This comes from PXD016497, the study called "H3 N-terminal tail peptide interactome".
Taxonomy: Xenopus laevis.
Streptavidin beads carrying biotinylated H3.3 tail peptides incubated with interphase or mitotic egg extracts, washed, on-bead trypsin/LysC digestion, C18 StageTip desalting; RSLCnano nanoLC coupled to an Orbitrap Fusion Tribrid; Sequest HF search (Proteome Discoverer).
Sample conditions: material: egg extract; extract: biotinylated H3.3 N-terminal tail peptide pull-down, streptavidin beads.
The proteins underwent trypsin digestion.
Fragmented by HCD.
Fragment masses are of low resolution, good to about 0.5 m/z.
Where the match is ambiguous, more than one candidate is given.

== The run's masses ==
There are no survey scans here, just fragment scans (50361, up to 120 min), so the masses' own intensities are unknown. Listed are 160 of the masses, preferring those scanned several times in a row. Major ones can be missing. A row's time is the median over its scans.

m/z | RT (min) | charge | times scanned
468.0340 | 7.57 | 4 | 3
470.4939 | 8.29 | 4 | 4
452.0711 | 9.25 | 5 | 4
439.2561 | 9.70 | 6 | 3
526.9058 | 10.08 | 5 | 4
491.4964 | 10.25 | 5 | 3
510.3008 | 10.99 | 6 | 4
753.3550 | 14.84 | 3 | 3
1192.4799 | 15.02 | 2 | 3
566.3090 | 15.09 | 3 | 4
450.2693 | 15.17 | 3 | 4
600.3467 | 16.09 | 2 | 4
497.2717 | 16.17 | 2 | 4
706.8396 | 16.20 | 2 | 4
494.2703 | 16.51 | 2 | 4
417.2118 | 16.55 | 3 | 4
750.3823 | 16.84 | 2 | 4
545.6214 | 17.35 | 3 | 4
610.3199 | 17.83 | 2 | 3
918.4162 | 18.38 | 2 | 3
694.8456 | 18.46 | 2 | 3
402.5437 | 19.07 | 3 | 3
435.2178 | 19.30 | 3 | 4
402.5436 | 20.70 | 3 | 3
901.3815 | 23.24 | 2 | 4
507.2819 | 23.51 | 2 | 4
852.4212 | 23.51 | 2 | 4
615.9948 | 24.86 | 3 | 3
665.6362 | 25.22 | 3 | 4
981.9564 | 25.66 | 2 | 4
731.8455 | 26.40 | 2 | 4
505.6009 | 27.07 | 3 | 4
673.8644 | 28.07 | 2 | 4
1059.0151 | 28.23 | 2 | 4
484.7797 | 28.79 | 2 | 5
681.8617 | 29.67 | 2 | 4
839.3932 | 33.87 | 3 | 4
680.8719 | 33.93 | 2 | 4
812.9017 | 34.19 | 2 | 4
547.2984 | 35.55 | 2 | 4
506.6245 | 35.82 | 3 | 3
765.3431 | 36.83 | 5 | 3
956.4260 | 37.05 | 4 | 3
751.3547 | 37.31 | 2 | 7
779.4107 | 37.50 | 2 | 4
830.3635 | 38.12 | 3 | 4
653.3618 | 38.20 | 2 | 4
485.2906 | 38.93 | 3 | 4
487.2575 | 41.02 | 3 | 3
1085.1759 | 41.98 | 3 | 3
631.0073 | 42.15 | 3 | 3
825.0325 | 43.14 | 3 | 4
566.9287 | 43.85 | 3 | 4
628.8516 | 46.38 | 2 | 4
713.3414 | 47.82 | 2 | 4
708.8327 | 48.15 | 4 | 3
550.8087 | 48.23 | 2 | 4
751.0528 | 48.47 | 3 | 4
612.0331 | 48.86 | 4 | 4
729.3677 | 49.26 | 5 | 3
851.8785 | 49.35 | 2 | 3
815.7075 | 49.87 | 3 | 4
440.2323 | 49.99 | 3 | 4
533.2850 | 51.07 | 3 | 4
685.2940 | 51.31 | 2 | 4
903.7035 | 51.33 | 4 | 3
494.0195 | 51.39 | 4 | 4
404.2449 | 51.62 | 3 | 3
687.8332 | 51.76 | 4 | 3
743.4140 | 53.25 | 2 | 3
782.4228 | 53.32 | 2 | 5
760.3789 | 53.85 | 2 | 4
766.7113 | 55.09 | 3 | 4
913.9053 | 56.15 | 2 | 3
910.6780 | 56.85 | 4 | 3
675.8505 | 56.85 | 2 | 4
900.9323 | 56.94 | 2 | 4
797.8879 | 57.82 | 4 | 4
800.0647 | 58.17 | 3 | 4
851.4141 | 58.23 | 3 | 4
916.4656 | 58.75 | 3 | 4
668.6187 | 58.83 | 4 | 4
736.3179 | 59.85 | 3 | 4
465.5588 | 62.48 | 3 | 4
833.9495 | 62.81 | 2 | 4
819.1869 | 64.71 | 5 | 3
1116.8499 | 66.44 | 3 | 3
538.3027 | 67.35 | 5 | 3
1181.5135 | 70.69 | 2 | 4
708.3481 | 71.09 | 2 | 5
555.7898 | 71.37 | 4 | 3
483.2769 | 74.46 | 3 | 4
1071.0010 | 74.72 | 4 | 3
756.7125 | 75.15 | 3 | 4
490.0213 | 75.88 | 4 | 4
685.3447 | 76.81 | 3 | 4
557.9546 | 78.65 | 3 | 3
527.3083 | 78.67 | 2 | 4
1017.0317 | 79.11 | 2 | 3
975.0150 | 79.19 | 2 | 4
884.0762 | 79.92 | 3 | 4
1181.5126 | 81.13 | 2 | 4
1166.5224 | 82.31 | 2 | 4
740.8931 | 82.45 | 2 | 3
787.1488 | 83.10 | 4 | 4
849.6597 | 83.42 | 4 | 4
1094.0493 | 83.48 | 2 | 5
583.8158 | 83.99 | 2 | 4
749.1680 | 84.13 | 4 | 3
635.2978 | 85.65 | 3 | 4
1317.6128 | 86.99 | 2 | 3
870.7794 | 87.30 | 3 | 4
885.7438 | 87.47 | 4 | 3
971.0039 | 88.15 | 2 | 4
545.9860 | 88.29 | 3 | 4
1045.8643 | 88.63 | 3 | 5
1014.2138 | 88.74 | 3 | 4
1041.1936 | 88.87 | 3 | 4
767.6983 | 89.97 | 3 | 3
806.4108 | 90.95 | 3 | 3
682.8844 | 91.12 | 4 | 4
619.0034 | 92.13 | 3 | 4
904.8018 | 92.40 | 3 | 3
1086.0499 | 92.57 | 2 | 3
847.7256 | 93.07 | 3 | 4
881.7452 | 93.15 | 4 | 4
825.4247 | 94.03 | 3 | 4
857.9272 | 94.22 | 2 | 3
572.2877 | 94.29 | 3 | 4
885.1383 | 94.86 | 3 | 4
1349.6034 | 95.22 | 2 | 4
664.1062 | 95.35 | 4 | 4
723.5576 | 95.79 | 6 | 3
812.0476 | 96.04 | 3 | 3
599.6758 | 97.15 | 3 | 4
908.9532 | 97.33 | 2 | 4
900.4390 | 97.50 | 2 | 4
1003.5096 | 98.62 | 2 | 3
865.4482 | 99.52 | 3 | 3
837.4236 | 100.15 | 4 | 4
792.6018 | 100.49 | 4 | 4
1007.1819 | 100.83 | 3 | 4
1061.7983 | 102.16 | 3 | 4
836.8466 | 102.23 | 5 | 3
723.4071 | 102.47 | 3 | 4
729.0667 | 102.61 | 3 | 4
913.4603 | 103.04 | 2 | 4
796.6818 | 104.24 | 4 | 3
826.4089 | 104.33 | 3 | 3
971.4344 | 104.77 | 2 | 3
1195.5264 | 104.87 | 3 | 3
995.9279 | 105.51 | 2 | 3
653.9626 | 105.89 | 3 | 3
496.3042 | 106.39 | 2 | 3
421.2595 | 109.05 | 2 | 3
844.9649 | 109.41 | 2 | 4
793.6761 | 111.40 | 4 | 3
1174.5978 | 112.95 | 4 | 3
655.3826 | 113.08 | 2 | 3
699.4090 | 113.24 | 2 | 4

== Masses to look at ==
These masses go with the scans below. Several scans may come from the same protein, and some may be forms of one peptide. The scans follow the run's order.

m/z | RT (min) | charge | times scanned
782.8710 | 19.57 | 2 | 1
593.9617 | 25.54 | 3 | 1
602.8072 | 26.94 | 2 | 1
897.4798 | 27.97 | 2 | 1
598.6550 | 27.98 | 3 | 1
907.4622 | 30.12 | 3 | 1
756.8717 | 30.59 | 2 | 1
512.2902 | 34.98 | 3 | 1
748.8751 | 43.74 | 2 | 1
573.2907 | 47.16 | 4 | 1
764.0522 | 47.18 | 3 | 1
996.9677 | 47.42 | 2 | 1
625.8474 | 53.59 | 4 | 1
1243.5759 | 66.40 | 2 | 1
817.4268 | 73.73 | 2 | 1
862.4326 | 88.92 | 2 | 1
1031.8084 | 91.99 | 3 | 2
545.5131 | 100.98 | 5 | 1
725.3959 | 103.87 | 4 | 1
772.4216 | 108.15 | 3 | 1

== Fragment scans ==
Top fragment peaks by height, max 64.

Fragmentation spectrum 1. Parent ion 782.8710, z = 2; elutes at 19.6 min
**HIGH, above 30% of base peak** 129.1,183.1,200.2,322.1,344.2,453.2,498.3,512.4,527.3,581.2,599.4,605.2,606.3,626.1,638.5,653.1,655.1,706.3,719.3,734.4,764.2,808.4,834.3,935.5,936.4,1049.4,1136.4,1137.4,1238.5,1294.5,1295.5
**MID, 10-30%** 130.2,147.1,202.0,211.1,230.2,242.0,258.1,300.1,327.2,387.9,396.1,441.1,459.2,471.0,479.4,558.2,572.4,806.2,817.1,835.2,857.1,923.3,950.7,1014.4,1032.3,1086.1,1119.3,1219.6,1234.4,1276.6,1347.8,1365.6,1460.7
Assignment: GAAAGTSNTQTPGEFR
Confidence in the match: high, 99%
Protein: Ribosomal protein S6 kinase (rps6kb1.L, A0A1L8HFU6)
Peaks accounted for:
605.2 → y5
200.2 → b3
129.1 → b2
1136.4 → y10
1294.5 → y12
719.3 → y14^2
1295.5 → y12 M+1
935.5 → y8
706.3 → y6
834.3 → y7
1137.4 → y10 M+1
322.1 → y2
936.4 → y8 M+1
498.3 → b7-H2O
1049.4 → y9
459.2 → y8-H2O^2
1276.6 → y12-H2O
300.1 → a5
1365.6 → y13
835.2 → y7 M+1
1032.3 → y9-NH3

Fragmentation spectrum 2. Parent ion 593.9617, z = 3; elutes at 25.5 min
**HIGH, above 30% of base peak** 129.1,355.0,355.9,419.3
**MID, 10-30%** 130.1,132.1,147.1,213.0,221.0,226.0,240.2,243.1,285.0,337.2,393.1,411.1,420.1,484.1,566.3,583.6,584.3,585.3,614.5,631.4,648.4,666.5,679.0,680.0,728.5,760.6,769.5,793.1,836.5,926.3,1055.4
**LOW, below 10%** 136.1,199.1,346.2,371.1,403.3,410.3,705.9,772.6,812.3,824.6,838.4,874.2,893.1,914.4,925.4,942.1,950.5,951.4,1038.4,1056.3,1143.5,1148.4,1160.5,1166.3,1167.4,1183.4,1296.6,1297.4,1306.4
Assignment: NQQLLQENDMYKQK
Confidence in the match: high, 99%
Protein: Chromosome-associated kinesin KIF4 (kif4, Q91784)
Peaks accounted for:
129.1 → y1-H2O
226.0 → b2-NH3
926.3 → y7
566.3 → y4
484.1 → b4
243.1 → b2
769.5 → y12^2
147.1 → y1
1055.4 → y8
403.3 → y3
371.1 → b3
136.1 → immonium Y
812.3 → y6
1056.3 → y8 M+1
824.6 → y13-H2O^2
1296.6 → y10
1038.4 → y8-NH3
1183.4 → y9
951.4 → b8-NH3
950.5 → b8-H2O
1297.4 → y10 M+1

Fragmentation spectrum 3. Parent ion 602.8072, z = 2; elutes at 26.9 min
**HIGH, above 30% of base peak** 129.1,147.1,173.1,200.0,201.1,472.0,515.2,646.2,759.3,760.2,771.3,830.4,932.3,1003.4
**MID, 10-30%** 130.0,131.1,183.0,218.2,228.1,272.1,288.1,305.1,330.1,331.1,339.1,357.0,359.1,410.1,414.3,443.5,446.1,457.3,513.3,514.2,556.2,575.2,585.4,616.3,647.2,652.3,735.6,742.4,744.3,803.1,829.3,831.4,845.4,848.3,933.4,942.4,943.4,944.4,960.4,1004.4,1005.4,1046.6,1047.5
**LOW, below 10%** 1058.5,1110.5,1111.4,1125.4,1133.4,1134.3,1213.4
Assignment: ASSEAIAEEVAK
Confidence in the match: high, 99%
Protein: histidine--tRNA ligase (hars2.L, A0A1L8GX00)
Peaks accounted for:
646.2 → y6
830.4 → y8
147.1 → y1
200.0 → y2-H2O
759.3 → y7 or b8
129.1 → y1-H2O
218.2 → y2 or a3
446.1 → b5 or y4
228.1 → b3-H2O
831.4 → y8 M+1
575.2 → y5
1046.6 → y10
647.2 → y6 M+1
942.4 → y9-NH3
357.0 → b4-H2O
1047.5 → y10 M+1
1133.4 → y11
1058.5 → b11
1134.3 → y11 M+1

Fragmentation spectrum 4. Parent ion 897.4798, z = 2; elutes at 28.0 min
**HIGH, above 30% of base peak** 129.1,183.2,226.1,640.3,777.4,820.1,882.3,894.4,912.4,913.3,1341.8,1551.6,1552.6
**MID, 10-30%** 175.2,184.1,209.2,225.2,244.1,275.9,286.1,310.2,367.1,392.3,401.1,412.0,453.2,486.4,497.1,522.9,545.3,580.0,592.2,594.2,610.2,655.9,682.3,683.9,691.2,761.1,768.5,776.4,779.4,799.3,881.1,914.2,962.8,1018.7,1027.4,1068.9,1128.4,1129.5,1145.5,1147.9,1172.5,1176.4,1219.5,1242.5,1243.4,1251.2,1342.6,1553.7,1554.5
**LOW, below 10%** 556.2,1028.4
Assignment: NKPIVNTDPQAAELQR
Confidence in the match: high, 98%
Protein: Chromosome-associated kinesin KIF4 (kif4, Q91784)
Peaks accounted for:
912.4 → y8
913.3 → y8 M+1
882.3 → b8
226.1 → b2-NH3
1341.8 → y12
1551.6 → y14
1242.5 → y11
1243.4 → y11 M+1
175.2 → y1
1027.4 → y9
776.4 → y14^2
1128.4 → y10
1129.5 → y10 M+1
1342.6 → y12 M+1
286.1 → y2-NH3
545.3 → y4
225.2 → b2-H2O
453.2 → b4
1028.4 → y9 M+1

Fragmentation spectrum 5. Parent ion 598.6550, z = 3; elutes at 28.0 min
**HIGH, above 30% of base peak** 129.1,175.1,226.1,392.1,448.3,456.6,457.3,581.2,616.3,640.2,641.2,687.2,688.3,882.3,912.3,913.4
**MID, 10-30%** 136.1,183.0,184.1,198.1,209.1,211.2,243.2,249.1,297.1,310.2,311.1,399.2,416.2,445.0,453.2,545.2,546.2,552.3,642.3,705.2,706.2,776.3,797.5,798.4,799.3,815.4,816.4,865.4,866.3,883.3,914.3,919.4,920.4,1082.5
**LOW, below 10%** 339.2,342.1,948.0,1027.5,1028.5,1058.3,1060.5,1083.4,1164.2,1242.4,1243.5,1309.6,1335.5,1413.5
Same neutral mass as scan 4, at another charge and at about the same time. The peaks in common include scan 4's b4, b8, y1, y4, y8, y9, y11 and y14^2.
Assignment: NKPIVNTDPQAAELQR
Confidence in the match: high, 99%
Protein: Chromosome-associated kinesin KIF4 (kif4, Q91784)
Peaks accounted for:
687.2 → y6
912.3 → y8
616.3 → y5
456.6 → y8^2
688.3 → y6 M+1
882.3 → b8
226.1 → b2-NH3
175.1 → y1
581.2 → b11-H2O^2 or b11-NH3^2
243.2 → b2
416.2 → y3
552.3 → b5
545.2 → y4
815.4 → y7
883.3 → b8 M+1
453.2 → b4
865.4 → b8-NH3
798.4 → y7-NH3
399.2 → y3-NH3 or y7-H2O^2
776.3 → y14^2
1027.5 → y9
1242.4 → y11

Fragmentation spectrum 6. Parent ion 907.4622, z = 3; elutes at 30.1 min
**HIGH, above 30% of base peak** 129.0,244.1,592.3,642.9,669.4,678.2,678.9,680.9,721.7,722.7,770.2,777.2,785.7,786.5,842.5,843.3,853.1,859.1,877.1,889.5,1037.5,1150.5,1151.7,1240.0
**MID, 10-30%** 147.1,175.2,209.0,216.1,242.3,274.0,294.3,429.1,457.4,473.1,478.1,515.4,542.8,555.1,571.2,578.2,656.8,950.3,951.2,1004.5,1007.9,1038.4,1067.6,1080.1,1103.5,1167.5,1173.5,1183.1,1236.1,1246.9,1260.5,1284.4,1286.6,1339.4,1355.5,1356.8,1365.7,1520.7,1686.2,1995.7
Assignment: KEQTARDSPAVTASQLSSSSSSASIPK
Confidence in the match: fairly high, 90%
Protein: DNA primase large subunit (prim2.S, A0A1L8G3G3)
Peaks accounted for:
592.3 → b11^2
842.5 → b16^2
244.1 → y2
1150.5 → y12
721.7 → b14^2 or y22^3
1037.5 → y11
669.4 → b13-H2O^2
785.7 → b15^2
642.9 → b12^2
877.1 → b17-H2O^2
678.2 → b13^2 or b20^3
129.0 → y1-H2O
1151.7 → y12 M+1
1183.1 → b24^2
542.8 → b10^2
950.3 → y10
515.4 → y5
1103.5 → b22^2
147.1 → y1
1284.4 → b12
1260.5 → y13-H2O
1038.4 → y11 M+1
1067.6 → b10-NH3
1365.7 → y14
1173.5 → b24-H2O^2
1355.5 → b13
1007.9 → b20-H2O^2 or b20-NH3^2
1520.7 → y16-NH3

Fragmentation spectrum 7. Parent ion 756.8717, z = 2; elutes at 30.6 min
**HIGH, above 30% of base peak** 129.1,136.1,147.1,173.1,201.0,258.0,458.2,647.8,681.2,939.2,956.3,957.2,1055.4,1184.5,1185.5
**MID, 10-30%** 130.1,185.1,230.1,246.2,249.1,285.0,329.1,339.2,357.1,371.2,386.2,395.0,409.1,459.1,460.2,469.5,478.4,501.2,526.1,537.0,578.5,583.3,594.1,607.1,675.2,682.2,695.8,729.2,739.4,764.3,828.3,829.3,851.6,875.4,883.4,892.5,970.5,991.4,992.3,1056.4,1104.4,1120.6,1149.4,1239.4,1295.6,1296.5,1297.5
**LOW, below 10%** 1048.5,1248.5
Assignment: SLQEVQM(ox)SNAYVK
Confidence in the match: high, 99%
Protein: Tpd52 like 2b (XELAEV_18043622mg, A0A974H2I4)
Peaks accounted for:
173.1 → a2
458.2 → b4
956.3 → y8
201.0 → b2
129.1 → y1-H2O
647.8 → y11-H2O^2
681.2 → y6
1055.4 → y9
147.1 → y1
1184.5 → y10
136.1 → immonium Y
329.1 → b3
246.2 → y2
828.3 → y7
409.1 → y3
1056.4 → y9 M+1
682.2 → y6 M+1
459.1 → b4 M+1
1104.4 → b10

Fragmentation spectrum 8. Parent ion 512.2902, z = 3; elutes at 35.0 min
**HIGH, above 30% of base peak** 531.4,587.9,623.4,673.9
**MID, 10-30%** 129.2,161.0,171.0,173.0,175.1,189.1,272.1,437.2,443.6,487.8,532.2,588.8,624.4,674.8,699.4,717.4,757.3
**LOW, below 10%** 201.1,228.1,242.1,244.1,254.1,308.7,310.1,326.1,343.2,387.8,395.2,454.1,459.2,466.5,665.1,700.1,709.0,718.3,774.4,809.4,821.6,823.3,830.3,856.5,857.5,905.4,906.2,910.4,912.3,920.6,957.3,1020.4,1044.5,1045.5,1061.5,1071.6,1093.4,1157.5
Assignment: TSTALSTVGTAITRR
Confidence in the match: high, 99%
Protein: Tpd52 like 2b (XELAEV_18043622mg, A0A974H2I4)
Peaks accounted for:
531.4 → y10^2
673.9 → y13^2
587.9 → y11^2
623.4 → y12^2
487.8 → y9^2
717.4 → y6 or y14^2
161.0 → a2
175.1 → y1
437.2 → y8^2
189.1 → b2
272.1 → b3-H2O
171.0 → b2-H2O
699.4 → y6-H2O
387.8 → y7^2
665.1 → y13-H2O^2
343.2 → b4-H2O
308.7 → y5^2
774.4 → y7
856.5 → y8-NH3
1044.5 → y10-NH3
1061.5 → y10
857.5 → y8-NH3 M+1

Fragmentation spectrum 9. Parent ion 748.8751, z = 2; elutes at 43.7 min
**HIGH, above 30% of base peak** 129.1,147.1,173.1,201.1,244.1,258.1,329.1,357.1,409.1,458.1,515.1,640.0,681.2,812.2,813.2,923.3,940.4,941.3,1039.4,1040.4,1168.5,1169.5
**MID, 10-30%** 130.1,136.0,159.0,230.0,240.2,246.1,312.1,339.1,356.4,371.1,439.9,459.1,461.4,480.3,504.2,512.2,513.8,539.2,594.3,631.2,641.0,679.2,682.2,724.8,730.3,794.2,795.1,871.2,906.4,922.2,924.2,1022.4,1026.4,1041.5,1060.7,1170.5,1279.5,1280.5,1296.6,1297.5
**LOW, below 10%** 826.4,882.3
Against scan 7, the neutral mass is about 15.99 Da lighter. Recurring here: that scan's b2, b3, b4, y1, y2, y3 and y6. Shifted by that mass: scan 7's y7 to 812.2, y8 to 940.4, y9 to 1039.4, y10 to 1168.5.
Assignment: SLQEVQMSNAYVK
Confidence in the match: high, 99%
Protein: Tpd52 like 2b (XELAEV_18043622mg, A0A974H2I4)
Peaks accounted for:
173.1 → a2
940.4 → y8
1168.5 → y10
1039.4 → y9
681.2 → y6
941.3 → y8 M+1
458.1 → b4
1169.5 → y10 M+1
812.2 → y7
1040.4 → y9 M+1
201.1 → b2
329.1 → b3
409.1 → y3
147.1 → y1
246.1 → y2
136.0 → immonium Y
682.2 → y6 M+1
539.2 → b5-H2O
459.1 → b4 M+1
480.3 → y4
1022.4 → y9-NH3
594.3 → y5
1296.6 → y11
312.1 → b3-NH3
1279.5 → y11-NH3

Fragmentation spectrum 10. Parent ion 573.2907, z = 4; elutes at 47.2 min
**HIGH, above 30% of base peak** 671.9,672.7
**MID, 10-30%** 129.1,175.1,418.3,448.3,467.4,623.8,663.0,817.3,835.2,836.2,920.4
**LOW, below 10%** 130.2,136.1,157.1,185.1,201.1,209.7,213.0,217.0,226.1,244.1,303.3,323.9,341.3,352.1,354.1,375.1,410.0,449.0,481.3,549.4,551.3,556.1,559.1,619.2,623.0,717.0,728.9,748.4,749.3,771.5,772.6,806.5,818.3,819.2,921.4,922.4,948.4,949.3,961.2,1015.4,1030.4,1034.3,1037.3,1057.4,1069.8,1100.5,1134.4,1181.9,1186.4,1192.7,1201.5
Assignment: YRDLAESLPQQEVDLDSRR
Confidence in the match: high, 99%
Protein: Mini-chromosome maintenance complex-binding protein (mcmbp, Q7ZYP6)
Peaks accounted for:
671.9 → y11^2
448.3 → y11^3
835.2 → b7
817.3 → b7-H2O
418.3 → y3 or b7^2
836.2 → b7 M+1
623.8 → y10^2
663.0 → y11-H2O^2
920.4 → a8 or y16-NH3^2
175.1 → y1
559.1 → y9^2
209.7 → y3^2
136.1 → immonium Y
323.9 → y5^2
818.3 → b7-H2O M+1
619.2 → b5
948.4 → b8
748.4 → b6
157.1 → y1-H2O
303.3 → b2-NH3

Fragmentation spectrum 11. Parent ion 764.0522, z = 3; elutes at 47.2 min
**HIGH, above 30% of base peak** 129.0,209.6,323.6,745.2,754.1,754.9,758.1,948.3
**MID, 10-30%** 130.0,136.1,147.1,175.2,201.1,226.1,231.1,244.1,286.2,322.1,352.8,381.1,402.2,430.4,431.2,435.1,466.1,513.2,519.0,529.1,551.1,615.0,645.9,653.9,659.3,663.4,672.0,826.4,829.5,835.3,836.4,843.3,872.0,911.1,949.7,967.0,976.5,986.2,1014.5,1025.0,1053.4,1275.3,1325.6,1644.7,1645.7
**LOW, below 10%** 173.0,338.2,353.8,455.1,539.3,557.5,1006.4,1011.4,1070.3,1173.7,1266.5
The same neutral mass as scan 10, in a different charge state and at about the same time. Recurring here: that scan's b7, b8, y1, y3^2, y5^2 and y11^2.
Assignment: YRDLAESLPQQEVDLDSRR
Confidence in the match: high, 99%
Protein: Mini-chromosome maintenance complex-binding protein (mcmbp, Q7ZYP6)
Peaks accounted for:
209.6 → y3^2
323.6 → y5^2
758.1 → p-H2O^3
948.3 → b8
986.2 → y17^2
672.0 → y11^2
836.4 → y14^2
1644.7 → b14
175.2 → y1
835.3 → b7
843.3 → y7-NH3
1645.7 → b14 M+1
1325.6 → y11-NH3
136.1 → immonium Y
435.1 → b3
381.1 → y6^2
872.0 → y15^2
1173.7 → b10

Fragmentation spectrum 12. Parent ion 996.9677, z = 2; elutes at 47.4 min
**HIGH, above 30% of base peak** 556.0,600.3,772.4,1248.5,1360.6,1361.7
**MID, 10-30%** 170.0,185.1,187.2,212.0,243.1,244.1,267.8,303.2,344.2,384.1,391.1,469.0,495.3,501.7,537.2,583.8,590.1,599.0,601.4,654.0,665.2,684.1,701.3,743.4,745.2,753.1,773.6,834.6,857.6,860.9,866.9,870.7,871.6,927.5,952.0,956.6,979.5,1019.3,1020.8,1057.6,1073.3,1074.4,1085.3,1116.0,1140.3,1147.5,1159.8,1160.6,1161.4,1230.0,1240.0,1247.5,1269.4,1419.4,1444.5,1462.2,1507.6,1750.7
Assignment: NQDGAM(ox)LSSSDVATPSLQR
Confidence in the match: high, 99%
Protein: Eukaryotic translation initiation factor 4E nuclear import factor 1 (XELAEV_18007581mg, A0A974E351)
Peaks accounted for:
600.3 → y5
772.4 → y7
1360.6 → y13
601.4 → y5 M+1
1247.5 → y12
1507.6 → y14
871.6 → y8
701.3 → y6
1160.6 → y11
1161.4 → y11 M+1
773.6 → y7 M+1
469.0 → b5-NH3
537.2 → y10^2
1750.7 → y17
243.1 → b2
303.2 → y2
1073.3 → y10

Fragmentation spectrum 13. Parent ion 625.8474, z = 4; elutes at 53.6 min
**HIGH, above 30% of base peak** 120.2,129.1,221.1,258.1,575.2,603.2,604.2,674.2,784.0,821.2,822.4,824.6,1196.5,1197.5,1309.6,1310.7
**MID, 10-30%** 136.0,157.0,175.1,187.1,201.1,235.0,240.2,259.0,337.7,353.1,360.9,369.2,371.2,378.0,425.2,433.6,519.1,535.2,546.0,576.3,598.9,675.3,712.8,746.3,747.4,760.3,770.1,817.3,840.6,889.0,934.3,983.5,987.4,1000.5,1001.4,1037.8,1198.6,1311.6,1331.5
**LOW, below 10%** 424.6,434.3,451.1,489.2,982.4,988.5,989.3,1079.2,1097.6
Assignment: GVTIPYRPKPSSSPVIFAGGQVSR
Confidence in the match: high, 99%
Protein: K Homology domain-containing protein (pcbp3.L, A0A974DR24)
Peaks accounted for:
603.2 → y6
674.2 → y7
129.1 → a2
821.2 → y8
784.0 → b15^2
120.2 → immonium F
258.1 → b3
604.2 → y6 M+1
1196.5 → b11
598.9 → b11^2
675.3 → y7 M+1
353.1 → b4-H2O
175.1 → y1
136.0 → immonium Y
840.6 → b16^2
157.0 → b2
371.2 → b4
337.7 → y7^2
934.3 → y9
489.2 → y4

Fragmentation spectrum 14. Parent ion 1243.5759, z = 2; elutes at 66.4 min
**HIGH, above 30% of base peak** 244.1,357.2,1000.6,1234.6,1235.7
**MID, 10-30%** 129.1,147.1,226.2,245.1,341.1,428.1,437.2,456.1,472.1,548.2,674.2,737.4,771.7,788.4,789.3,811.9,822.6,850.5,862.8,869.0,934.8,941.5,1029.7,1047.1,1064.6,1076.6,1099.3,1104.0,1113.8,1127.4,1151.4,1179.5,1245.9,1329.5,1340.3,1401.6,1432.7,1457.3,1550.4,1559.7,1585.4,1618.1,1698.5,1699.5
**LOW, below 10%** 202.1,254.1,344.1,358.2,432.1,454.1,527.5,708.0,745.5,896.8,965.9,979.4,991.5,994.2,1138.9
Assignment: (ac)-AASSEPAREWSNEQLNSDDLPK
Confidence in the match: high, 98%
Protein: peptidylprolyl isomerase (fkbp3.L, Q3B8M1)
Peaks accounted for:
244.1 → y2 or a3
357.2 → y3
1234.6 → p-H2O^2
472.1 → y4
147.1 → y1
788.4 → y7
1127.4 → b10
941.5 → b9
1151.4 → y20^2
674.2 → y6
341.1 → b4-H2O
1064.6 → y18^2
226.2 → y2-H2O
129.1 → y1-H2O
789.3 → y7 M+1
358.2 → y3 M+1
254.1 → b3-H2O
454.1 → y4-H2O

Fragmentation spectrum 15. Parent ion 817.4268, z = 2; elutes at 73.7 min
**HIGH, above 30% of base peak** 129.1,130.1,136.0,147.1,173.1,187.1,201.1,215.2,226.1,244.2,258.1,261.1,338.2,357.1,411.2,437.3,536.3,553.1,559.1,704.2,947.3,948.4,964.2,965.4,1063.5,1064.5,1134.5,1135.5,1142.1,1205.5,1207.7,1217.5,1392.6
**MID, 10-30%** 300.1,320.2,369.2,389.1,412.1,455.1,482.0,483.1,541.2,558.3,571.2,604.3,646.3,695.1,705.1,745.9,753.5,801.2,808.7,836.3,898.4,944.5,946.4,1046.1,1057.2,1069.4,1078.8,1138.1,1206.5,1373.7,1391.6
Assignment: ELGEAAVQTAQFLEK
Confidence in the match: high, 99%
Protein: Chromosome-associated kinesin KIF4 (kif4, Q91784)
Peaks accounted for:
1063.5 → y9
964.2 → y8
215.2 → a2
1134.5 → y10
147.1 → y1
1135.5 → y10 M+1
1205.5 → y11
965.4 → y8 M+1
1064.5 → y9 M+1
411.2 → b4-H2O
536.3 → y4
553.1 → b6-H2O
836.3 → y7
1391.6 → y13
300.1 → b3
1206.5 → y11 M+1
389.1 → y3
808.7 → p-H2O^2
646.3 → y5-H2O
571.2 → b6
946.4 → y8-H2O
1373.7 → y13-H2O

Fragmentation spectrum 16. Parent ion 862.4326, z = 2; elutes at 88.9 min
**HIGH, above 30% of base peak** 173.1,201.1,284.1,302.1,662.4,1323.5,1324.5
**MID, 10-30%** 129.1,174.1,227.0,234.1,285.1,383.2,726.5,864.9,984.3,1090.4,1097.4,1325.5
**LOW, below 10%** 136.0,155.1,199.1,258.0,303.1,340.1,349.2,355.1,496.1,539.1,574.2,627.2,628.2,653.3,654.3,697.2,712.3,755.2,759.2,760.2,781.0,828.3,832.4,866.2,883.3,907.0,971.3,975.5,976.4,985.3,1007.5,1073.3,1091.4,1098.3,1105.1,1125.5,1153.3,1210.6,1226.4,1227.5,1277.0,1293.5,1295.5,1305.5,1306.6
Assignment: SLTVPELTQQMFDSK
Confidence in the match: high, 99%
Protein: a variant or close relative of Tubulin beta-4 chain (tubb4, P30883)
Peaks accounted for:
284.1 → b3-H2O
1323.5 → y11
1324.5 → y11 M+1
662.4 → y11^2
302.1 → b3
201.1 → b2
173.1 → a2
383.2 → b4-H2O
984.3 → y8
1097.4 → y9
129.1 → y1-H2O
234.1 → y2
1306.6 → y11-NH3
1098.3 → y9 M+1
883.3 → y7
985.3 → y8 M+1
653.3 → y11-H2O^2
1226.4 → y10
349.2 → y3
496.1 → y4
755.2 → y6
1305.5 → y11-H2O
1227.5 → y10 M+1
1210.6 → b11-H2O

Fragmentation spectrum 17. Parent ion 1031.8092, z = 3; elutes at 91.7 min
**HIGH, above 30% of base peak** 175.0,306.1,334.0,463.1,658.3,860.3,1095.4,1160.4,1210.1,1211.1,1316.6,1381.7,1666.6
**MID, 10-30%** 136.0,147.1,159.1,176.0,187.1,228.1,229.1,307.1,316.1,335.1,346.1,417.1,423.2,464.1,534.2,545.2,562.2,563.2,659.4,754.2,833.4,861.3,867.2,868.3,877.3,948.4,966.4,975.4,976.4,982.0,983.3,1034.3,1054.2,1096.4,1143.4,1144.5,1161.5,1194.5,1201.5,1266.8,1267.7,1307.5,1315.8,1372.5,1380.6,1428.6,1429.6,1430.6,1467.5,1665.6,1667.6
Assignment: FWEVISDEHGIDPTGSYQGDSDLQLER
Confidence in the match: high, 99%
Protein: a variant or close relative of Tubulin beta-4 chain (tubb4, P30883)
Peaks accounted for:
175.0 → y1
334.0 → b2
463.1 → b3
306.1 → a2
1210.1 → y22^2
1160.4 → y10
860.3 → y7
658.3 → y5
464.1 → b3 M+1
1665.6 → y15 or b15-H2O
1380.6 → y25^2
136.0 → immonium Y
1161.5 → y10 M+1
1428.6 → b12
861.3 → y7 M+1
159.1 → immonium W
1429.6 → b12 M+1
562.2 → b4
975.4 → y8
833.4 → y15^2 or b15-H2O^2
1143.4 → b9
1467.5 → y13
659.4 → y5 M+1
545.2 → y4
316.1 → b2-H2O
877.3 → b7
1144.5 → b9 M+1
976.4 → y8 M+1
534.2 → a4
417.1 → y3
1266.8 → y23^2

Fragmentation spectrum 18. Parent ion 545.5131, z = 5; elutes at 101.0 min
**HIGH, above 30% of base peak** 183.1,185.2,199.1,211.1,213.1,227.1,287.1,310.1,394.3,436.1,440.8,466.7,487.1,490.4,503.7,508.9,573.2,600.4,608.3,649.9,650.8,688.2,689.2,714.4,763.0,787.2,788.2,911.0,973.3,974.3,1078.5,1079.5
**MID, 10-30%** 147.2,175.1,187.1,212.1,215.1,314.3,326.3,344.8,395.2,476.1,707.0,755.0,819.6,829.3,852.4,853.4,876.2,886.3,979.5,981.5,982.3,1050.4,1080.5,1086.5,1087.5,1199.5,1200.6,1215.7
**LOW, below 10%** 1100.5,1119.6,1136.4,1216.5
Assignment: PELAVDRVVVHPLVLLSVVDHFNR
Confidence in the match: high, 99%
Protein: 26S proteasome non-ATPase regulatory subunit 7 (psmd7.L, Q66IY6)
Peaks accounted for:
649.9 → y11^2
573.2 → y4
503.7 → y13^3
1078.5 → b10
973.3 → y8
508.9 → b14^3
600.4 → y10^2
688.2 → y5
787.2 → y6
199.1 → a2
608.3 → b11^2
436.1 → y3
763.0 → b14^2
227.1 → b2
287.1 → y4^2
788.2 → y6 M+1
1079.5 → b10 M+1
440.8 → b8^2
689.2 → y5 M+1
394.3 → y6^2
490.4 → b9^2
974.3 → y8 M+1
1050.4 → y18^2 or a10
1086.5 → y9
476.1 → b13^3
755.0 → y13^2
979.5 → b9
819.6 → b15^2
175.1 → y1
1087.5 → y9 M+1
886.3 → y7
1199.5 → y10
852.4 → a8
344.8 → y5^2
876.2 → b16^2 or y23^3
1215.7 → b11
1200.6 → y10 M+1
1216.5 → b11 M+1
1136.4 → b21-NH3^2

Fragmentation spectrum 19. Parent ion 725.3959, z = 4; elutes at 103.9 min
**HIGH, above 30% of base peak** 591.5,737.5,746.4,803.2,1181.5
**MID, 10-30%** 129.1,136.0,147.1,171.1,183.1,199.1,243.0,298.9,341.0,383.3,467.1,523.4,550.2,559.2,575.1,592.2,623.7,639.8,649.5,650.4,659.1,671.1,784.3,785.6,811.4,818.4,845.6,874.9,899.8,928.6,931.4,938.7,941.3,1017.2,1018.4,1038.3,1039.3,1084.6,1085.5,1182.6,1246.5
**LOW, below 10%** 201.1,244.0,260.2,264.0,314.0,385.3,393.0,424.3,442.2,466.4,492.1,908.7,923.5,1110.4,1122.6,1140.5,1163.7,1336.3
Assignment: VRDHYIFSVESTGILPPDILVSEAIK
Confidence in the match: high, 99%
Protein: DNA-directed RNA polymerases I and III subunit RPAC1 (polr1c.L, Q6IP84)
Peaks accounted for:
591.5 → y11^2
737.5 → b13-H2O^2
803.2 → b14^2
1181.5 → y11
746.4 → b13^2
136.0 → immonium Y
129.1 → y1-H2O or b2^2
784.3 → b6
931.4 → b7
1018.4 → b8
147.1 → y1
623.7 → b10^2
941.3 → y18^2
1246.5 → b10
559.2 → b9^2
671.1 → b5
1084.6 → y10
243.0 → y2-NH3
1182.6 → y11 M+1
260.2 → y2
442.2 → y4-H2O
466.4 → b7^2
393.0 → b6^2
314.0 → y3-NH3

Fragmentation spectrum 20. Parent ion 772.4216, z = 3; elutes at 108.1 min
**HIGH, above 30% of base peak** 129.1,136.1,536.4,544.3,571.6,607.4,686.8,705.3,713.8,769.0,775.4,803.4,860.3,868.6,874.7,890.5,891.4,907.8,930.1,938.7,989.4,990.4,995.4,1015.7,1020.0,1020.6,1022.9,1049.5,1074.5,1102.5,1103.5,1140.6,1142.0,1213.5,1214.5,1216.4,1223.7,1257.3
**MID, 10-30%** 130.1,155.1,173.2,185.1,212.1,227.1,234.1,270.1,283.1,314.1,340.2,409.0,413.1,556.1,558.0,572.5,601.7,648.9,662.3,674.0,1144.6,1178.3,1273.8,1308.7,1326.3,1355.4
Assignment: KTPESFLGPNAALVDLDSLISK
Confidence in the match: high, 99%
Protein: Epsin-1 isoform X1 (epn1.L, A0A8J1L7A0)
Peaks accounted for:
989.4 → y9
890.5 → y8
1102.5 → y10
990.4 → y9 M+1
860.3 → b8
713.8 → b14^2
571.6 → b11^2
891.4 → y8 M+1
1213.5 → b12
1214.5 → b12 M+1
607.4 → b12^2
536.4 → b10^2
1103.5 → y10 M+1
995.4 → y19^2
775.4 → y7
803.4 → b7
662.3 → y6
234.1 → y2
212.1 → b2-H2O

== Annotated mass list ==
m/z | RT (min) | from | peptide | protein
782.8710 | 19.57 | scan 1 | GAAAGTSNTQTPGEFR | rps6kb1.L
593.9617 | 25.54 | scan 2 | NQQLLQENDMYKQK | kif4
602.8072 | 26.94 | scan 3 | ASSEAIAEEVAK | hars2.L
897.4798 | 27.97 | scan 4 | NKPIVNTDPQAAELQR | kif4
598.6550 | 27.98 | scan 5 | NKPIVNTDPQAAELQR | kif4
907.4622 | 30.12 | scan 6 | KEQTARDSPAVTASQLSSSSSSASIPK | prim2.S
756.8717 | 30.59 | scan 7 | SLQEVQM(ox)SNAYVK | Tpd52 like 2b (A0A974H2I4)
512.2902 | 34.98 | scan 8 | TSTALSTVGTAITRR | Tpd52 like 2b (A0A974H2I4)
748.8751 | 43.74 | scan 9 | SLQEVQMSNAYVK | Tpd52 like 2b (A0A974H2I4)
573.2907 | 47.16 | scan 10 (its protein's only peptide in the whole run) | YRDLAESLPQQEVDLDSRR | mcmbp (rests on one peptide)
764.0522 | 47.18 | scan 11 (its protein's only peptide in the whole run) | YRDLAESLPQQEVDLDSRR | mcmbp (rests on one peptide)
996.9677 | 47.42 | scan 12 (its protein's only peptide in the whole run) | NQDGAM(ox)LSSSDVATPSLQR | Eukaryotic translation initiation factor 4E nuclear import factor 1 (A0A974E351) (rests on one peptide)
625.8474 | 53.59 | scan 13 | GVTIPYRPKPSSSPVIFAGGQVSR | pcbp3.L
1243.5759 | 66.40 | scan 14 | (ac)-AASSEPAREWSNEQLNSDDLPK | fkbp3.L
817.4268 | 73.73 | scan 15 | ELGEAAVQTAQFLEK | kif4
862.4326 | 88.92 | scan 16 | SLTVPELTQQMFDSK | a variant or close relative of tubb4
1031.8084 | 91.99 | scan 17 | FWEVISDEHGIDPTGSYQGDSDLQLER | a variant or close relative of tubb4
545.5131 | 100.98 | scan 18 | PELAVDRVVVHPLVLLSVVDHFNR | psmd7.L
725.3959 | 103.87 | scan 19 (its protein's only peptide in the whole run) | VRDHYIFSVESTGILPPDILVSEAIK | polr1c.L (rests on one peptide)
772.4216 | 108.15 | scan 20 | KTPESFLGPNAALVDLDSLISK | epn1.L

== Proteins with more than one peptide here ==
- Scans 2, 4, 5 and 15: 3 peptides of Chromosome-associated kinesin KIF4 (kif4, Q91784). These scans cover residues 339-354, 406-420 and 987-1000 of its 1226 residues.
- Scans 7, 8 and 9: 2 peptides of Tpd52 like 2b (XELAEV_18043622mg, A0A974H2I4). These scans cover residues 103-115 and 147-161 of its 224 residues.
- Scans 16 and 17: 2 peptides of Tubulin beta-4 chain (tubb4, P30883) or of its close relatives.